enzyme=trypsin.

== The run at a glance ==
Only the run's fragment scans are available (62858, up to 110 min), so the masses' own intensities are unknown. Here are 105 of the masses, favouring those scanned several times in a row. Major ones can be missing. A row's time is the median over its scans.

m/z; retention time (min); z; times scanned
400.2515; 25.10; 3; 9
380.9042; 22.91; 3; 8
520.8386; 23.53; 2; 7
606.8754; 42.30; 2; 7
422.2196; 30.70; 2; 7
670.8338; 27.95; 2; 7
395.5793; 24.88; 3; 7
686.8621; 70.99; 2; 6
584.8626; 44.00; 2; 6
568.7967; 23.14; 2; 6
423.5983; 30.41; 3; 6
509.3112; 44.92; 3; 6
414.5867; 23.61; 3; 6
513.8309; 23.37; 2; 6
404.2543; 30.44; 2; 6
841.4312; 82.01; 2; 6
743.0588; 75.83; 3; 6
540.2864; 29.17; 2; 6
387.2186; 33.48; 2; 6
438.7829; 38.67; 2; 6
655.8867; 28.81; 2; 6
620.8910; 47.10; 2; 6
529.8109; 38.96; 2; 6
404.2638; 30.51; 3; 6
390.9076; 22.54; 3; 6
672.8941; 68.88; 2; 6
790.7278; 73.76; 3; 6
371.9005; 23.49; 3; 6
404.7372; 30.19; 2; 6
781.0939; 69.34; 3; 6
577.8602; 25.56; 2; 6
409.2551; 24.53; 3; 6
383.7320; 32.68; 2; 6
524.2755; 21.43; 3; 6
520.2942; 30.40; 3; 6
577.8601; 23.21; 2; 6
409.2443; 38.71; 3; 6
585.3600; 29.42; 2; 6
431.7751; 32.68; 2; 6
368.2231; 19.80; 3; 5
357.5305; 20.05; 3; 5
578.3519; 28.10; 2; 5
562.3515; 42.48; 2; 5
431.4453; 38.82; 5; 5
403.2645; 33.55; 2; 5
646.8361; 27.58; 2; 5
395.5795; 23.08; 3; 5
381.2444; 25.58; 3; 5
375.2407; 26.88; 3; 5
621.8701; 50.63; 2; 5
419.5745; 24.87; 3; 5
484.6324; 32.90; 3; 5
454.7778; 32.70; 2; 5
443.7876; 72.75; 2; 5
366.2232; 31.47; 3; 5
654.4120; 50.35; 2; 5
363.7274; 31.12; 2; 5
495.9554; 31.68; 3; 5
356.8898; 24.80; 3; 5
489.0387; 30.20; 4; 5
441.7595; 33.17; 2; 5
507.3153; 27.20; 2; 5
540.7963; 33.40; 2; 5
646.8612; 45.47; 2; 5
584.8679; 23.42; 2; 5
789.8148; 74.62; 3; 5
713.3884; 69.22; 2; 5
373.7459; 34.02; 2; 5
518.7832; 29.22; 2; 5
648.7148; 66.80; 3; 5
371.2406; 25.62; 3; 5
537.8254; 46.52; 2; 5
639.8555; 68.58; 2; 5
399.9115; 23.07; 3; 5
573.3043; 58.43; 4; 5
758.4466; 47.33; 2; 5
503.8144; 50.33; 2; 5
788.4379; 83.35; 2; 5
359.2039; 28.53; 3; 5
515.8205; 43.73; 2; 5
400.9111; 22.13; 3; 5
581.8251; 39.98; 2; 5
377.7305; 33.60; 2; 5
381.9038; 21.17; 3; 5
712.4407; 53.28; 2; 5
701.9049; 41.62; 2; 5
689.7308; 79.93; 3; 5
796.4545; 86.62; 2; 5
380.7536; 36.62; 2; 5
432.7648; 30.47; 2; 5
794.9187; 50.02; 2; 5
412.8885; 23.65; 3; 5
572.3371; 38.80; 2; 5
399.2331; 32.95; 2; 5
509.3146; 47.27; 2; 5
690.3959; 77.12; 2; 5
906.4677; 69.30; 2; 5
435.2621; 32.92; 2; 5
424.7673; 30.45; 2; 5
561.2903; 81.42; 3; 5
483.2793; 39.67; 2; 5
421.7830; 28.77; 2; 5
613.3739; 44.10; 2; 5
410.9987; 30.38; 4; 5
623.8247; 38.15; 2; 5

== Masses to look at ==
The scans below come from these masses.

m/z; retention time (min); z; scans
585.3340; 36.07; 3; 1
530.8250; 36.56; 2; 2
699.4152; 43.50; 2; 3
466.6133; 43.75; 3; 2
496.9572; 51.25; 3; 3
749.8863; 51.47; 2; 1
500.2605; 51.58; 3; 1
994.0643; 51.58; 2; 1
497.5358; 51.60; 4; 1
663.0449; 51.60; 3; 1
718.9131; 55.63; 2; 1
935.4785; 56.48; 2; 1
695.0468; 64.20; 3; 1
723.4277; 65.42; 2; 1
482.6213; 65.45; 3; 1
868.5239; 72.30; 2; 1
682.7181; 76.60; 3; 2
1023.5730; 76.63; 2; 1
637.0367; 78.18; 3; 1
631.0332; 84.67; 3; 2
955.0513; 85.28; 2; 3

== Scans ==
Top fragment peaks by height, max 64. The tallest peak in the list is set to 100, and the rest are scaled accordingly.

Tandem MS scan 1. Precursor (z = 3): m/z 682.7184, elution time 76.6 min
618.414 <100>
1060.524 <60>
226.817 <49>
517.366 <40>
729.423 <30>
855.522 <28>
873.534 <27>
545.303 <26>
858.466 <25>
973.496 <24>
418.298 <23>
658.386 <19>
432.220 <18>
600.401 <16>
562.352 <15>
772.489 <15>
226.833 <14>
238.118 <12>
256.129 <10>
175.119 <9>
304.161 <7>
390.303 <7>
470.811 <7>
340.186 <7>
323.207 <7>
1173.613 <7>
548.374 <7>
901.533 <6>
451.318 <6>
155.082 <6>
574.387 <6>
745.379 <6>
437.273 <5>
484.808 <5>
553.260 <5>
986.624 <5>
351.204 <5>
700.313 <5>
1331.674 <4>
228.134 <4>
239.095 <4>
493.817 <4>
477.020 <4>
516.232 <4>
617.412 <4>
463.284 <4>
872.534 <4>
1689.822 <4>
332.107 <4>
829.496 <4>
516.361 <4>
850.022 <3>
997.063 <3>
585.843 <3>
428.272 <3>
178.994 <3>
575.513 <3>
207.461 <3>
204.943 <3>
Interpretation: [+304.2071]-IVTPGTISDEALLQER
Probability correct: 99%
Ion assignments: y1 +R 175.12, y2 +E 304.16, y3 +Q 432.22, y4 +L 545.30, y5 +L 658.39, y6 +A 729.42, y7 +E 858.47, y8 +D 973.50, y9 +S 1060.52, y10 +I 1173.61, y12 +GT 1331.67, b1 +[+304.2071]-I 418.30, b2 +V 517.37, b3 +T 618.41, b5 +PG 772.49, b6 +T 873.53, b7 +I 986.62, b3-H2O 600.40, b6-H2O 855.52, a1 390.30, PG internal 155.08, TPG-H2O internal 238.12, TPG internal 256.13, SDE internal 332.11

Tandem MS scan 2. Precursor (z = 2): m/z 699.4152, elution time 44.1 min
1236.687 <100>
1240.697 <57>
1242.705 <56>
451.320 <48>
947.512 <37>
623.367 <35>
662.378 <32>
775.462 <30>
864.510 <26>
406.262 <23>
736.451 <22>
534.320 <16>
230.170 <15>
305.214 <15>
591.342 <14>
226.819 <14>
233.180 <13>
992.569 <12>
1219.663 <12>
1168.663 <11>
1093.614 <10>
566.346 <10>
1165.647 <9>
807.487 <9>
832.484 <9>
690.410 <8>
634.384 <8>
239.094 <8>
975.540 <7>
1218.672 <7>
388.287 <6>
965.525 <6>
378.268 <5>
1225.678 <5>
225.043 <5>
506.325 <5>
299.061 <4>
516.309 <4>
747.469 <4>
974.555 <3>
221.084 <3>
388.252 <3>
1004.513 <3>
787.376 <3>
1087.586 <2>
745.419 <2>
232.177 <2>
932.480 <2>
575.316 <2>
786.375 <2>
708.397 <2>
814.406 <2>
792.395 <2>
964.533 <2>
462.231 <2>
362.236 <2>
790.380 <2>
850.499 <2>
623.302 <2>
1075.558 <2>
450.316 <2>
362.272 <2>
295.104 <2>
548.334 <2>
Interpretation: [+304.2071]-TQGALGDK[+304.2071]
Probability correct: 99%
Ion assignments: y1 +K[+304.2071] 451.32, y2 +D 566.35, y3 +G 623.37, y4 +L 736.45, y5 +A 807.49, y6 +G 864.51, y7 +Q 992.57, b1 +[+304.2071]-T 406.26, b2 +Q 534.32, b3 +G 591.34, b4 +A 662.38, b5 +L 775.46, b6 +G 832.48, b7 +D 947.51, y2-H2O 548.33, y7-H2O 974.56, y7-NH3 975.54, b2-H2O 516.31, a1 378.27, a2 506.33, a4 634.38, a5 747.47, p-H2O²⁺ 690.41, intact tag 305.21

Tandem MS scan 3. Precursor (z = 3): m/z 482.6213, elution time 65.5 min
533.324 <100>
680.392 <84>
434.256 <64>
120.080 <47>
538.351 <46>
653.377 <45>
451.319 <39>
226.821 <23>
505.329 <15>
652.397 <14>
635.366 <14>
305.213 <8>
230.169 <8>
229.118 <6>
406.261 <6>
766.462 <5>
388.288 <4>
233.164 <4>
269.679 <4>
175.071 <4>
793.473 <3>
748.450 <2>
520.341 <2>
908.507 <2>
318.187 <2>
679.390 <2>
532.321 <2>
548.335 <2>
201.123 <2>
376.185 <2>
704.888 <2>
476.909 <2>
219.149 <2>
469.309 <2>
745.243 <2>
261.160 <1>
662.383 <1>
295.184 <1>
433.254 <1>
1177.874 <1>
Interpretation: [+304.2071]-EVFLDSK[+304.2071]
Probability correct: 99%
Ion assignments: y1 +K[+304.2071] 451.32, y2 +S 538.35, y2²⁺ 269.68, y3 +D 653.38, y4 +L 766.46, b1 +[+304.2071]-E 434.26, b2 +V 533.32, b3 +F 680.39, b4 +L 793.47, b5 +D 908.51, y2-H2O 520.34, y3-H2O 635.37, y3-H2O²⁺ 318.19, y4-H2O 748.45, b3-H2O 662.38, a1 406.26, a2 505.33, a3 652.40, LD-CO internal 201.12, LD internal 229.12, FL-CO internal 233.16, FL internal 261.16, FLD internal 376.19, immonium F 120.08, intact tag 305.21

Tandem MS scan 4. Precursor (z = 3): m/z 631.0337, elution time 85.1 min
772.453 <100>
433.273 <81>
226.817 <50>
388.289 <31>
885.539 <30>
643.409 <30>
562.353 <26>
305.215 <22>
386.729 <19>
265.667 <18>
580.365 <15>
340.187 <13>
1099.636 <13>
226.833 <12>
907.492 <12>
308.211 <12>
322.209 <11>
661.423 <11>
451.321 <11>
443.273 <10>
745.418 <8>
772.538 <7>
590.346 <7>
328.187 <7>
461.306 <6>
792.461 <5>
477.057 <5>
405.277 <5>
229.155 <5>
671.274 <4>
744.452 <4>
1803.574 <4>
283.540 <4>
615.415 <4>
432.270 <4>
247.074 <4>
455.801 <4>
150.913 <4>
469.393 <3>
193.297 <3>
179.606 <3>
Interpretation: [+304.2071]-QPLELVDMVE[-18.0106]K[+304.2071]
Probability correct: 60%
Ion assignments: y1 +K[+304.2071] 451.32, y2 +E[-18.0106] 562.35, y3 +V 661.42, y4 +M 792.46, y5 +D 907.49, b1 +[+304.2071]-Q 433.27, b3 +PL 643.41, b4 +E 772.45, b5 +L 885.54, b7 +VD 1099.64, y3-H2O²⁺ 322.21, a1 405.28, a3 615.42, DM internal 247.07, LVD internal 328.19, PLE internal 340.19, intact tag 305.22

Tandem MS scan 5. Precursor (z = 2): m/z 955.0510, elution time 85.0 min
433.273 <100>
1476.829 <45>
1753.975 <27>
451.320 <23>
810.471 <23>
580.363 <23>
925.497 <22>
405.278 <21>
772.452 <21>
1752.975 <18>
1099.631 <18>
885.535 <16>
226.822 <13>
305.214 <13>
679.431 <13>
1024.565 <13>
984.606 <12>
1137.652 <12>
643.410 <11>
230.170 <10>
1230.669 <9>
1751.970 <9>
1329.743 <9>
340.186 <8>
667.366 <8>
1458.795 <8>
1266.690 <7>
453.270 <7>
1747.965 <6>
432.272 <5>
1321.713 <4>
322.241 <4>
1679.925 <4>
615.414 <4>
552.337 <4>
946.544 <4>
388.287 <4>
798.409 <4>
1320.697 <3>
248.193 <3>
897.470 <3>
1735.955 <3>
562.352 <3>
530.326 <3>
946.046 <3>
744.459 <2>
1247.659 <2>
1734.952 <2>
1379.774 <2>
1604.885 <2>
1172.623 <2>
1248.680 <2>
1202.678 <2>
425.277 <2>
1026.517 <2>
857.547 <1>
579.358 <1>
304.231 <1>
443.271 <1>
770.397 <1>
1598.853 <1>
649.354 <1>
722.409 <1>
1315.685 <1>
Interpretation: [+304.2071]-QPLELVDMVEK[+304.2071]
Probability correct: 99%
Ion assignments: y1 +K[+304.2071] 451.32, y2 +E 580.36, y3 +V 679.43, y4 +M 810.47, y5 +D 925.50, y6 +V 1024.57, y7 +L 1137.65, y8 +E 1266.69, y9 +L 1379.77, y10 +P 1476.83, b1 +[+304.2071]-Q 433.27, b2 +P 530.33, b3 +L 643.41, b4 +E 772.45, b5 +L 885.54, b6 +V 984.61, b7 +D 1099.63, b8 +M 1230.67, b9 +V 1329.74, b10 +E 1458.80, y2-H2O 562.35, y8-H2O 1248.68, a1 405.28, a3 615.41, a4 744.46, a5 857.55, a8 1202.68, p-H2O²⁺ 946.05, p-NH3²⁺ 946.54, PLE internal 340.19, PLEL internal 453.27, PLELV internal 552.34, PLELVD internal 667.37, intact tag 305.21

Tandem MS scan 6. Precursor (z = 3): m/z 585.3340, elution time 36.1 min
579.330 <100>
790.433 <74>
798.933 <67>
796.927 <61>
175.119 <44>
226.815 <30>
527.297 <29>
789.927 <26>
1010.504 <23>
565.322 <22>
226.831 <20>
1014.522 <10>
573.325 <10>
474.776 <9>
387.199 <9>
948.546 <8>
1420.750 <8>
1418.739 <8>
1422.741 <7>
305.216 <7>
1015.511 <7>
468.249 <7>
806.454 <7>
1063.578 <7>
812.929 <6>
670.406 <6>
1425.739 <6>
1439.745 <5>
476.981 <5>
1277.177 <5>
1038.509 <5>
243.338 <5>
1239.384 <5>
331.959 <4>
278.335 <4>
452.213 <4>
Interpretation: [+304.2071]-MVRDEK[+304.2071]PDR
Probability correct: 75%
Ion assignments: y1 +R 175.12, y3 +PD 387.20, y5 +EK[+304.2071] 948.55, y5²⁺ 474.78, y6 +D 1063.58, b4 806.45, b5²⁺ +E 468.25, b8²⁺ +K[+304.2071]PD 790.43, p-H2O³⁺ 579.33, intact tag 305.22

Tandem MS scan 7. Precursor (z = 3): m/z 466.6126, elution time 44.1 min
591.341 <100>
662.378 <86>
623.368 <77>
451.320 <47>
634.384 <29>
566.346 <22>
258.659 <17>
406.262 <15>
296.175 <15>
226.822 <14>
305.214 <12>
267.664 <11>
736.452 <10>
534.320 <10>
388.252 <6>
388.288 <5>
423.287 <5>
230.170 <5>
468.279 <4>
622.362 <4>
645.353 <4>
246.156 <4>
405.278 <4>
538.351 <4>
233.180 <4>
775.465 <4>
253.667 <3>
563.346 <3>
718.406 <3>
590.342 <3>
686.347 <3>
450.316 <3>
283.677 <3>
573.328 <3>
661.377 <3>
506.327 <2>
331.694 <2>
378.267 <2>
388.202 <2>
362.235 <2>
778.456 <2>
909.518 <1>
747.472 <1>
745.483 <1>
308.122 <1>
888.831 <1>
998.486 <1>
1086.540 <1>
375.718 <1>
The same neutral mass as scan 2, in a different charge state and at about the same time. The peaks in common include that scan's b2, b3, b4, b5, y1, y2, y3 and y4.
Interpretation: [+304.2071]-TQGALGDK[+304.2071]
Probability correct: 99%
Ion assignments: y1 +K[+304.2071] 451.32, y2 +D 566.35, y2²⁺ 283.68, y3 +G 623.37, y4 +L 736.45, b1 +[+304.2071]-T 406.26, b2 +Q 534.32, b3 +G 591.34, b4 +A 662.38, b5 +L 775.47, b3-H2O 573.33, b4-NH3 645.35, a1 378.27, a2 506.33, a3 563.35, a4 634.38, a5 747.47, intact tag 305.21

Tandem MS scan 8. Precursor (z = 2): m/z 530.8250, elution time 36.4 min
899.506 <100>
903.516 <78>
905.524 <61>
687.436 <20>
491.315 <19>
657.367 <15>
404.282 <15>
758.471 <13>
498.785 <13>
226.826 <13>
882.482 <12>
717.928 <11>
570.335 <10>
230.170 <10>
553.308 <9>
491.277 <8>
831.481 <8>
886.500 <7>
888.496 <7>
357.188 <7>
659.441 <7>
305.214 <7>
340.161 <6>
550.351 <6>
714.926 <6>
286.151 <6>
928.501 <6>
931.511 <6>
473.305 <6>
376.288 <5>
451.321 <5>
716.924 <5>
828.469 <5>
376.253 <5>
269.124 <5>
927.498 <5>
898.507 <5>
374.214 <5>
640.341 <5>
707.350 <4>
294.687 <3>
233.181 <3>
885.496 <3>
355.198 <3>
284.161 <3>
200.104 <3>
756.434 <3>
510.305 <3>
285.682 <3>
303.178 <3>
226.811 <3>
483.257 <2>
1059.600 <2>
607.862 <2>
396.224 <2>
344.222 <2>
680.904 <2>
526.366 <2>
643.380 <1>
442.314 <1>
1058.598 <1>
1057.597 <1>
Interpretation: [+304.2071]-VSPVAQR
Probability correct: 90%
Ion assignments: y2 +QR 303.18, y3 +A 374.21, y5 +PV 570.34, y6 +S 657.37, b1 +[+304.2071]-V 404.28, b2 +S 491.32, b4 +PV 687.44, b5 +A 758.47, y2-NH3 286.15, y3-NH3 357.19, y5-NH3 553.31, y6-NH3 640.34, b2-H2O 473.31, a1 376.29, a4 659.44, SPV internal 284.16, SPVA internal 355.20, PVAQ internal 396.22, intact tag 305.21

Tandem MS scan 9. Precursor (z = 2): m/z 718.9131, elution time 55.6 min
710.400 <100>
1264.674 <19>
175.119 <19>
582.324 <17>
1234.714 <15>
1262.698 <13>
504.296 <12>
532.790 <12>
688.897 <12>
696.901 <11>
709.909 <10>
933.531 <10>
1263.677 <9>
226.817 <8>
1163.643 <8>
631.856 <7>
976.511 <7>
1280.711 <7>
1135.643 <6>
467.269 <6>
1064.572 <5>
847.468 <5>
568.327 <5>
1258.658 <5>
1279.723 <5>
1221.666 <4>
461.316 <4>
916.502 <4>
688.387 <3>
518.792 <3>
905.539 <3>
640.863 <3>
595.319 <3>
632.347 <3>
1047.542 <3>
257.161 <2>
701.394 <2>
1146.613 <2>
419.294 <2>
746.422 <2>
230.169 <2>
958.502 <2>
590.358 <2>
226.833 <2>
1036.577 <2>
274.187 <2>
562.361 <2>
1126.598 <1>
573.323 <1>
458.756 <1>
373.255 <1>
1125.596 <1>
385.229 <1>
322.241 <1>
Interpretation: [+304.2071]-RETLEMVVR
Probability correct: 99%
Ion assignments: y1 +R 175.12, y2 +V 274.19, y3 +V 373.26, y4 +M 504.30, y6 +LE 746.42, y7 +T 847.47, y8 +E 976.51, b1 +[+304.2071]-R 461.32, b2 +E 590.36, b5 +TLE 933.53, b5²⁺ 467.27, b6 +M 1064.57, b6²⁺ 532.79, b7 +V 1163.64, b7²⁺ 582.32, b8 +V 1262.70, b8²⁺ 631.86, y2-NH3 257.16, y8-H2O 958.50, b5-NH3 916.50, b5-NH3²⁺ 458.76, b6-NH3 1047.54, b7-NH3 1146.61, a2 562.36, a5 905.54, a6 1036.58, a7 1135.64, a8 1234.71, p-H2O²⁺ 709.91, p-NH3²⁺ 710.40

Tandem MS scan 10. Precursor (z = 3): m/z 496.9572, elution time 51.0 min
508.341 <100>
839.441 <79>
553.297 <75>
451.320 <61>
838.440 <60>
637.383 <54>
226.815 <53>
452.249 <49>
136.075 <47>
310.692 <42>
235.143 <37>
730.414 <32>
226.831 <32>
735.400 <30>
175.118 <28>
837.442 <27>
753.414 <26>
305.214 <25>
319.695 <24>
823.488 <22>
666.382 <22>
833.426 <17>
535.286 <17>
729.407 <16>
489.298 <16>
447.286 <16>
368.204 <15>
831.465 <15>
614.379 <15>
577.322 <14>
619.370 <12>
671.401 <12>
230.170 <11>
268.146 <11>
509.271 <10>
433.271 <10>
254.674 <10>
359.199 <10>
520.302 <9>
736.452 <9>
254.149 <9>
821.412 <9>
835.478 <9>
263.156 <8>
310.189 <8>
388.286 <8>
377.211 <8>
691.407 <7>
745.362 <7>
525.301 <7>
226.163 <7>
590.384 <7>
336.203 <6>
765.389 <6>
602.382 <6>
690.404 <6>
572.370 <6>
Interpretation: [+304.2071]-M[+15.9949]TISVEGK[+304.2071]
Probability correct: 99%
Ion assignments: y1 +K[+304.2071] 451.32, y1²⁺ 226.16, y2 +G 508.34, y2²⁺ 254.67, y3 +E 637.38, y4 +V 736.45, y5 +S 823.49, b1 +[+304.2071]-M[+15.9949] 452.25, b2 +T 553.30, b3 +I 666.38, b4 +S 753.41, y3-H2O 619.37, y3-H2O²⁺ 310.19, b2-CH4SO 489.30, b2-H2O 535.29, b3-CH4SO 602.38, b4-H2O 735.40, a2 525.30, intact tag 305.21

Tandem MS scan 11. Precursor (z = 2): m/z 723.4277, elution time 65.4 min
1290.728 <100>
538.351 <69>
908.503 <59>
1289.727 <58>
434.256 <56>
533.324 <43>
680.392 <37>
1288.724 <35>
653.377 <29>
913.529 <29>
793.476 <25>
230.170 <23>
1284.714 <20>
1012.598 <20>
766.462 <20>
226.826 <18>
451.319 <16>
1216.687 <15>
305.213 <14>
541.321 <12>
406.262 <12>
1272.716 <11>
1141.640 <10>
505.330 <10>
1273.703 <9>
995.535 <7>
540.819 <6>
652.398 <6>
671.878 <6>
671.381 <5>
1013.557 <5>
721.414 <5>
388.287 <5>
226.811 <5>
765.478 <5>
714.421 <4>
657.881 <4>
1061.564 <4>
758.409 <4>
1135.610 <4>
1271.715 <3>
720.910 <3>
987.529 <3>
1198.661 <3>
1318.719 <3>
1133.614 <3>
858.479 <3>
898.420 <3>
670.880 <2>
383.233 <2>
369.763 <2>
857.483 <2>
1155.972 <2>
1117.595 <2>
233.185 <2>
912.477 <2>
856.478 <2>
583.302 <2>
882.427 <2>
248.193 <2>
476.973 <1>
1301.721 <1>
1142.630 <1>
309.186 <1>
The same neutral mass as scan 3, in a different charge state and at about the same time. Recurring here: scan 3's b2, b3, b4, b5, y1, y2, y3 and y4.
Interpretation: [+304.2071]-EVFLDSK[+304.2071]
Probability correct: 99%
Ion assignments: y1 +K[+304.2071] 451.32, y2 +S 538.35, y3 +D 653.38, y4 +L 766.46, y5 +F 913.53, y6 +V 1012.60, b1 +[+304.2071]-E 434.26, b2 +V 533.32, b3 +F 680.39, b4 +L 793.48, b5 +D 908.50, b6 +S 995.54, a1 406.26, a2 505.33, a3 652.40, a4 765.48, p-H2O²⁺ 714.42, intact tag 305.21

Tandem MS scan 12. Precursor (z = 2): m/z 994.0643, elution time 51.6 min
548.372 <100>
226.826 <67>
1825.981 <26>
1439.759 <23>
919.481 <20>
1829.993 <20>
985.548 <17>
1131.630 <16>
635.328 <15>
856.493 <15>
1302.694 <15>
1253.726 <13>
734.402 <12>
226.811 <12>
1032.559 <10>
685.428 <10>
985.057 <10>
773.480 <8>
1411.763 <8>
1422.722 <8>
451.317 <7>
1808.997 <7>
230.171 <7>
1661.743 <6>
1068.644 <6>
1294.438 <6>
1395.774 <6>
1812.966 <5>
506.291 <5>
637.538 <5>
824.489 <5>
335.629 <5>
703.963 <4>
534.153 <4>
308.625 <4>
Interpretation: [+304.2071]-GGSEVGQLVGNHPK[+304.2071]
Probability correct: 99%
Ion assignments: y1 +K[+304.2071] 451.32, y2 +P 548.37, y3 +H 685.43, y5 +GN 856.49, y7 +LV 1068.64, y9 +GQ 1253.73, b3 +[+304.2071]-GGS 506.29, b4 +E 635.33, b5 +V 734.40, b7 +GQ 919.48, b8 +L 1032.56, b9 +V 1131.63, b11 +GN 1302.69, b12 +H 1439.76, b12-NH3 1422.72, a12 1411.76, p-H2O²⁺ 985.06, p-NH3²⁺ 985.55

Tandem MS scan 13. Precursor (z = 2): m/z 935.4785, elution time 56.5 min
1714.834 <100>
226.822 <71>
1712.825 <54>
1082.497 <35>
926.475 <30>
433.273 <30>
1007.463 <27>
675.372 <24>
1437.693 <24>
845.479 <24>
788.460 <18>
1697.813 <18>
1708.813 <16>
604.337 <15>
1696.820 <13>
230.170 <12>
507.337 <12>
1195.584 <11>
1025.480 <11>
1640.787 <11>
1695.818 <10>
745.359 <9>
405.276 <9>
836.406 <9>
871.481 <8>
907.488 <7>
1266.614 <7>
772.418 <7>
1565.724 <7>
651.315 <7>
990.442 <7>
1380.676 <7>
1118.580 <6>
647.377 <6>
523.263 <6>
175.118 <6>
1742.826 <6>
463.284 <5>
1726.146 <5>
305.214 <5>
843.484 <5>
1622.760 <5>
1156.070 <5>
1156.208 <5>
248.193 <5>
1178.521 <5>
Interpretation: [+304.2071]-QGNALGW[+15.9949]ATAGGSGFR
Probability correct: 75%
Ion assignments: y1 +R 175.12, y5 523.26, y7 +AG 651.32, y10 +W[+15.9949]AT 1025.48, y11 +G 1082.50, y12 +L 1195.58, y13 +A 1266.61, y14 +N 1380.68, y15 +G 1437.69, b1 +[+304.2071]-Q 433.27, b3 +GN 604.34, b4 +A 675.37, b5 +L 788.46, b6 +G 845.48, b8 +W[+15.9949]A 1118.58, b15 1695.82, y10-H2O 1007.46, a1 405.28, a4 647.38, p-H2O²⁺ 926.48, intact tag 305.21, b15 isotope 1696.82, b15 2nd isotope 1697.81

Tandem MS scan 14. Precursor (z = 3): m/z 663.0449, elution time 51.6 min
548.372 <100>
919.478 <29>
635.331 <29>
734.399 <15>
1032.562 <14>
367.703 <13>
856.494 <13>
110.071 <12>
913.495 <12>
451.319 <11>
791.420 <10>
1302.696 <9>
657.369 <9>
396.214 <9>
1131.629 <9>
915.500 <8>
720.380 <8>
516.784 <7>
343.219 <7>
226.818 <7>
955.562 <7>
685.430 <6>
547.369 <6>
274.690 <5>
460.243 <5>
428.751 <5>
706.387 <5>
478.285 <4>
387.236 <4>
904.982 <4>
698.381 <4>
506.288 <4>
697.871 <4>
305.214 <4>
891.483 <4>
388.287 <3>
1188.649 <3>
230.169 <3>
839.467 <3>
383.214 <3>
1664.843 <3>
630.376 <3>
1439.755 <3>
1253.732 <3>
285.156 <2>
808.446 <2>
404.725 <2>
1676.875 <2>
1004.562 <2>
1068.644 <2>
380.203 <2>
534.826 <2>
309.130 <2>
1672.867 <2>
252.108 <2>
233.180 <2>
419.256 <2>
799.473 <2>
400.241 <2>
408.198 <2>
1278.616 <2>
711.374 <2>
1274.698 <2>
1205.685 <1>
The same neutral mass as scan 12, at another charge and at about the same time. Shared peaks include that scan's b11, b12, y1, y2, y3, y5, y7 and y9.
Interpretation: [+304.2071]-GGSEVGQLVGNHPK[+304.2071]
Probability correct: 99%
Ion assignments: y1 +K[+304.2071] 451.32, y2 +P 548.37, y2²⁺ 274.69, y3 +H 685.43, y3²⁺ 343.22, y4 +N 799.47, y4²⁺ 400.24, y5 +G 856.49, y5²⁺ 428.75, y6 +V 955.56, y6²⁺ 478.29, y7 +L 1068.64, y7²⁺ 534.83, y9 +GQ 1253.73, b2 +[+304.2071]-GG 419.26, b3 +S 506.29, b4 +E 635.33, b5 +V 734.40, b6 +G 791.42, b7 +Q 919.48, b8 +L 1032.56, b9 +V 1131.63, b10 +G 1188.65, b11 +N 1302.70, b12 +H 1439.76, b12²⁺ 720.38, y5-NH3 839.47, b12-H2O²⁺ 711.37, a7 891.48, a8 1004.56, a11 1274.70, p-NH3³⁺ 657.37, NH internal 252.11, VGQ internal 285.16, GNH internal 309.13, VGNH internal 408.20, immonium H 110.07, intact tag 305.21

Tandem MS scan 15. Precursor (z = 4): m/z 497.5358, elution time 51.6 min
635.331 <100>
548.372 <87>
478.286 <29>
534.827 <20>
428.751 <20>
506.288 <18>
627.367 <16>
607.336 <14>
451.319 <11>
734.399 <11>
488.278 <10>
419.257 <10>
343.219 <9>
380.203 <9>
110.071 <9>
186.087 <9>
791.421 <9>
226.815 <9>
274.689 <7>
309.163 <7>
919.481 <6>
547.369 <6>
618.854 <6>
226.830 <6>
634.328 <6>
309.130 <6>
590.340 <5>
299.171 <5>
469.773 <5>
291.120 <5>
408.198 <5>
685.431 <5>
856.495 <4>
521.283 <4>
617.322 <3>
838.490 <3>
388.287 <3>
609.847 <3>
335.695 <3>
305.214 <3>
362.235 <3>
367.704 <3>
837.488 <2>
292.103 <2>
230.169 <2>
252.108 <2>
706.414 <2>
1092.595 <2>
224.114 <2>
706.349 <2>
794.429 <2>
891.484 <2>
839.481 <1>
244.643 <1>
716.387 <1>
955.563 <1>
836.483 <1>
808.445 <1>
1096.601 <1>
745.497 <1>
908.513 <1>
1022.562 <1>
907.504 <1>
Same neutral mass as scan 12, in a different charge state and at about the same time. Recurring here: that scan's b3, b4, b5, b7, y1, y2, y3 and y5.
Interpretation: [+304.2071]-GGSEVGQLVGNHPK[+304.2071]
Probability correct: 99%
Ion assignments: y1 +K[+304.2071] 451.32, y2 +P 548.37, y2²⁺ 274.69, y3 +H 685.43, y3²⁺ 343.22, y5 +GN 856.50, y5²⁺ 428.75, y6 +V 955.56, y6²⁺ 478.29, y7²⁺ +L 534.83, y9²⁺ +GQ 627.37, b1 +[+304.2071]-G 362.24, b2 +G 419.26, b3 +S 506.29, b4 +E 635.33, b5 +V 734.40, b6 +G 791.42, b7 +Q 919.48, y6-NH3²⁺ 469.77, y8-NH3²⁺ 590.34, y9-NH3²⁺ 618.85, b3-H2O 488.28, b4-H2O 617.32, b5-H2O 716.39, a4 607.34, a7 891.48, GQ internal 186.09, NH-CO internal 224.11, NH internal 252.11, GQL internal 299.17, GNH internal 309.13, VGNH internal 408.20, immonium H 110.07, intact tag 305.21

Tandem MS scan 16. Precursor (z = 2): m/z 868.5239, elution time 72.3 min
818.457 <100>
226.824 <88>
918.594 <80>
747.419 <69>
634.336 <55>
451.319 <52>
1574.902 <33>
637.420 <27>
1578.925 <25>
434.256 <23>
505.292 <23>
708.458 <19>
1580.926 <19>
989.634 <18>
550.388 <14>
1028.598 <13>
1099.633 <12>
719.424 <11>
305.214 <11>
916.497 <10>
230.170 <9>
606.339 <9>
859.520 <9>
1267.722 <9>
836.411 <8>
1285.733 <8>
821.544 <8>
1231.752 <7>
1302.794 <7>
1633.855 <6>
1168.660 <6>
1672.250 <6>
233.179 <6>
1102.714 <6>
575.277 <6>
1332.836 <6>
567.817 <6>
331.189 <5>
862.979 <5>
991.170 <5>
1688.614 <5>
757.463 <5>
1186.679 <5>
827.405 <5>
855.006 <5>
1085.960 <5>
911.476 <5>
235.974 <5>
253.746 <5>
Interpretation: [+304.2071]-EAELAPLASVK[+304.2071]
Probability correct: 99%
Ion assignments: y1 +K[+304.2071] 451.32, y2 +V 550.39, y3 +S 637.42, y4 +A 708.46, y5 +L 821.54, y6 +P 918.59, y7 +A 989.63, y8 +L 1102.71, y9 +E 1231.75, y10 +A 1302.79, b1 +[+304.2071]-E 434.26, b2 +A 505.29, b3 +E 634.34, b4 +L 747.42, b5 +A 818.46, b7 +PL 1028.60, b8 +A 1099.63, b10 +SV 1285.73, b9-H2O 1168.66, b10-H2O 1267.72, a3 606.34, a4 719.42, p-H2O²⁺ 859.52, intact tag 305.21

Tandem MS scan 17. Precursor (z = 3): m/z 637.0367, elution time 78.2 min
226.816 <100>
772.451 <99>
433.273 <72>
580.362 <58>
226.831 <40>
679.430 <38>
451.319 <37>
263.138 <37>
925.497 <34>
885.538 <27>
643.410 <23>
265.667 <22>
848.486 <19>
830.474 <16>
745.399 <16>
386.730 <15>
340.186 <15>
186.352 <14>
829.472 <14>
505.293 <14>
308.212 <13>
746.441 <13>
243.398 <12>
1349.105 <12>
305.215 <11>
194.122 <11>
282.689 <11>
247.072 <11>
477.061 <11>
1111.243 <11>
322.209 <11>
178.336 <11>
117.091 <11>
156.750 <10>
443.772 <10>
The same neutral mass as scan 5, at another charge, but 7 min earlier. The peaks in common include that scan's b1, b3, b4, b5, y1, y2, y3 and y5.
Interpretation: [+304.2071]-QPLELVDMVEK[+304.2071]
Probability correct: 99%
Ion assignments: y1 +K[+304.2071] 451.32, y2 +E 580.36, y3 +V 679.43, y5 +DM 925.50, b1 +[+304.2071]-Q 433.27, b3 +PL 643.41, b4 +E 772.45, b5 +L 885.54, DM internal 247.07, PLE internal 340.19, intact tag 305.22

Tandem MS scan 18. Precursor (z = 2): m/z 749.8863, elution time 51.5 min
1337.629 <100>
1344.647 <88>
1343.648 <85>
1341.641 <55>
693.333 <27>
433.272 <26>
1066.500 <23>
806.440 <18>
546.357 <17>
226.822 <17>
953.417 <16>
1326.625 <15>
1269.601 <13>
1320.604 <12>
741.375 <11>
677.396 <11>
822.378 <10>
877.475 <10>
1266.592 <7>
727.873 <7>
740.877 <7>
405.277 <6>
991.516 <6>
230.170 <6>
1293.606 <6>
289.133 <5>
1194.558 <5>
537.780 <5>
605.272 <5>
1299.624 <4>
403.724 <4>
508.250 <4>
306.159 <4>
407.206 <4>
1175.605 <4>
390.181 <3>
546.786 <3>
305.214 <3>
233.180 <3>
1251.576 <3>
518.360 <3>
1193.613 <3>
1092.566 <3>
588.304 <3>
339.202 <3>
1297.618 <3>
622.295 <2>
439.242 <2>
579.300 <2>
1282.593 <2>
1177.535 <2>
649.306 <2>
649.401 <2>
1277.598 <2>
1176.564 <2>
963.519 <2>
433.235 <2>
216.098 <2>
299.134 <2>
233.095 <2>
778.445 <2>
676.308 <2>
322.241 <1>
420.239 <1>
Interpretation: [+304.2071]-QLMEANTTMR
Probability correct: 99%
Ion assignments: y2 +MR 306.16, y3 +T 407.21, y4 +T 508.25, y5 +N 622.30, y6 +A 693.33, y7 +E 822.38, y8 +M 953.42, y9 +L 1066.50, b1 +[+304.2071]-Q 433.27, b2 +L 546.36, b3 +M 677.40, b4 +E 806.44, b5 +A 877.48, b6 +N 991.52, b7 +T 1092.57, b8 +T 1193.61, y2-NH3 289.13, y3-NH3 390.18, y5-NH3 605.27, y6-NH3 676.31, b8-H2O 1175.61, a1 405.28, a2 518.36, a3 649.40, a4 778.45, a6 963.52, p-H2O²⁺ 740.88, p-NH3²⁺ 741.38, intact tag 305.21

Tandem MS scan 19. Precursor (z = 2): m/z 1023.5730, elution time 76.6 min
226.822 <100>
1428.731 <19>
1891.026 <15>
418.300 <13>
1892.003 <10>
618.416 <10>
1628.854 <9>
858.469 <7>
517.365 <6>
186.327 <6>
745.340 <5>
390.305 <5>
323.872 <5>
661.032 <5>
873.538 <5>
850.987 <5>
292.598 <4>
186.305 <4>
Same neutral mass as scan 1, in a different charge state and at about the same time. Shared peaks include that scan's b1, b2, b3, b6 and y7.
Interpretation: [+304.2071]-IVTPGTISDEALLQER
Probability correct: 90%
Ion assignments: y7 858.47, y13 1428.73, y15 +VT 1628.85, b1 +[+304.2071]-I 418.30, b2 +V 517.37, b3 +T 618.42, b6 +PGT 873.54, a1 390.31

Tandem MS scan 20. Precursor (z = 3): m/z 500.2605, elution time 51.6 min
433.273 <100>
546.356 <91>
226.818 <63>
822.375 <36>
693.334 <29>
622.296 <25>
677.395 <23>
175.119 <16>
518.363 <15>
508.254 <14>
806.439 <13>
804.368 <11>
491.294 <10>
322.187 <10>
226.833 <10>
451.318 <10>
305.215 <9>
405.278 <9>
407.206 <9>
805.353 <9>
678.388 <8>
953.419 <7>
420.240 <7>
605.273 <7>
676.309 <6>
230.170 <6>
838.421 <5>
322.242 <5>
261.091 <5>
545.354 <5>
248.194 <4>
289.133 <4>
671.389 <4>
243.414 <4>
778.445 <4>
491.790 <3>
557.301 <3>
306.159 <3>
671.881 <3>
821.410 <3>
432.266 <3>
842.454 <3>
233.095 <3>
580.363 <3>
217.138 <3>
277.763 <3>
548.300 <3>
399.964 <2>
The same neutral mass as scan 18, at another charge and at about the same time. The peaks in common include that scan's b4, y2, y3, y4, y5, y6, y7 and y8.
Interpretation: [+304.2071]-QLMEANTTMR
Probability correct: 99%
Ion assignments: y1 +R 175.12, y2 +M 306.16, y3 +T 407.21, y4 +T 508.25, y5 +N 622.30, y6 +A 693.33, y7 +E 822.38, y8 +M 953.42, b1 +[+304.2071]-Q 433.27, b2 +L 546.36, b3 +M 677.40, b4 +E 806.44, y2-NH3 289.13, y5-NH3 605.27, y6-NH3 676.31, y7-H2O 804.37, y7-NH3 805.35, a1 405.28, a2 518.36, a4 778.45, TM internal 233.10, ME internal 261.09, intact tag 305.22

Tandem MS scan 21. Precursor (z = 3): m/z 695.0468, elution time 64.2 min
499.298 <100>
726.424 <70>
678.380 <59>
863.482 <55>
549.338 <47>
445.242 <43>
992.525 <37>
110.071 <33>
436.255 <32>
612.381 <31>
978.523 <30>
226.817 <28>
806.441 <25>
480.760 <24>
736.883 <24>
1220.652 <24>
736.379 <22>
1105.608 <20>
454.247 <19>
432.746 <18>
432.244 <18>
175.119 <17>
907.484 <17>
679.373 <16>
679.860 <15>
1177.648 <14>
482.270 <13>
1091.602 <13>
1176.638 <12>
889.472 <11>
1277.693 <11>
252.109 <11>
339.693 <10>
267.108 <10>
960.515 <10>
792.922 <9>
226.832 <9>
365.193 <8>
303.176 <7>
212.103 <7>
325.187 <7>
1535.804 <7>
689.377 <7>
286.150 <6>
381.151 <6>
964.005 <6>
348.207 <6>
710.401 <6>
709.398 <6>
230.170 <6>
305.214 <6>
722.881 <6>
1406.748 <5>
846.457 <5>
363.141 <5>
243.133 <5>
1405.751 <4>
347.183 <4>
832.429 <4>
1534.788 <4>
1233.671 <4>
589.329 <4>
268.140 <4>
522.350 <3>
Interpretation: [+304.2071]-MLEQTALEHNIPVQR
Probability correct: 99%
Ion assignments: y1 +R 175.12, y2 +Q 303.18, y4 +PV 499.30, y5 +I 612.38, y6 +N 726.42, y7 +H 863.48, y7²⁺ 432.24, y8 +E 992.53, y9 +L 1105.61, y10 +A 1176.64, y11 +T 1277.69, y12 +Q 1405.75, y13 +E 1534.79, b1 +[+304.2071]-M 436.26, b2 +L 549.34, b3 +E 678.38, b4 +Q 806.44, b5 +T 907.48, b6 +A 978.52, b7 +L 1091.60, b8 +E 1220.65, b10²⁺ +HN 736.38, b11²⁺ +I 792.92, y2-NH3 286.15, y4-NH3 482.27, y6-NH3 709.40, y7-NH3 846.46, b5-H2O 889.47, b6-H2O 960.52, p-NH3³⁺ 689.38, LE internal 243.13, HN internal 252.11, EH internal 267.11, NIP internal 325.19, EHN-H2O internal 363.14, HNI internal 365.19, EHN internal 381.15, immonium H 110.07, intact tag 305.21, y7²⁺ isotope 432.75, b10²⁺ isotope 736.88, y10 isotope 1177.65, y12 isotope 1406.75, y13 isotope 1535.80

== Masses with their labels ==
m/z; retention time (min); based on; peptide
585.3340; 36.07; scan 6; [+304.2071]-MVRDEK[+304.2071]PDR (uncertain)
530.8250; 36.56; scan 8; [+304.2071]-VSPVAQR
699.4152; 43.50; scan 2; [+304.2071]-TQGALGDK[+304.2071]
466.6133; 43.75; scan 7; [+304.2071]-TQGALGDK[+304.2071]
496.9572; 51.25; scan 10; [+304.2071]-M[+15.9949]TISVEGK[+304.2071]
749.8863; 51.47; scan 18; [+304.2071]-QLMEANTTMR
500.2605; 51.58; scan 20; [+304.2071]-QLMEANTTMR
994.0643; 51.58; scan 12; [+304.2071]-GGSEVGQLVGNHPK[+304.2071]
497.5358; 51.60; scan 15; [+304.2071]-GGSEVGQLVGNHPK[+304.2071]
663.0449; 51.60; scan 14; [+304.2071]-GGSEVGQLVGNHPK[+304.2071]
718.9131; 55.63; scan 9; [+304.2071]-RETLEMVVR
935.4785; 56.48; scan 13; [+304.2071]-QGNALGW[+15.9949]ATAGGSGFR (uncertain)
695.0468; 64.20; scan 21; [+304.2071]-MLEQTALEHNIPVQR
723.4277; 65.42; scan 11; [+304.2071]-EVFLDSK[+304.2071]
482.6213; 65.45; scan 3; [+304.2071]-EVFLDSK[+304.2071]
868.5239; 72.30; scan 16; [+304.2071]-EAELAPLASVK[+304.2071]
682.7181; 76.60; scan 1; [+304.2071]-IVTPGTISDEALLQER
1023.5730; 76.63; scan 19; [+304.2071]-IVTPGTISDEALLQER
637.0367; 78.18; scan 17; [+304.2071]-QPLELVDMVEK[+304.2071]
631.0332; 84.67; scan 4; [+304.2071]-QPLELVDMVE[-18.0106]K[+304.2071] (uncertain)
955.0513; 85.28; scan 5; [+304.2071]-QPLELVDMVEK[+304.2071]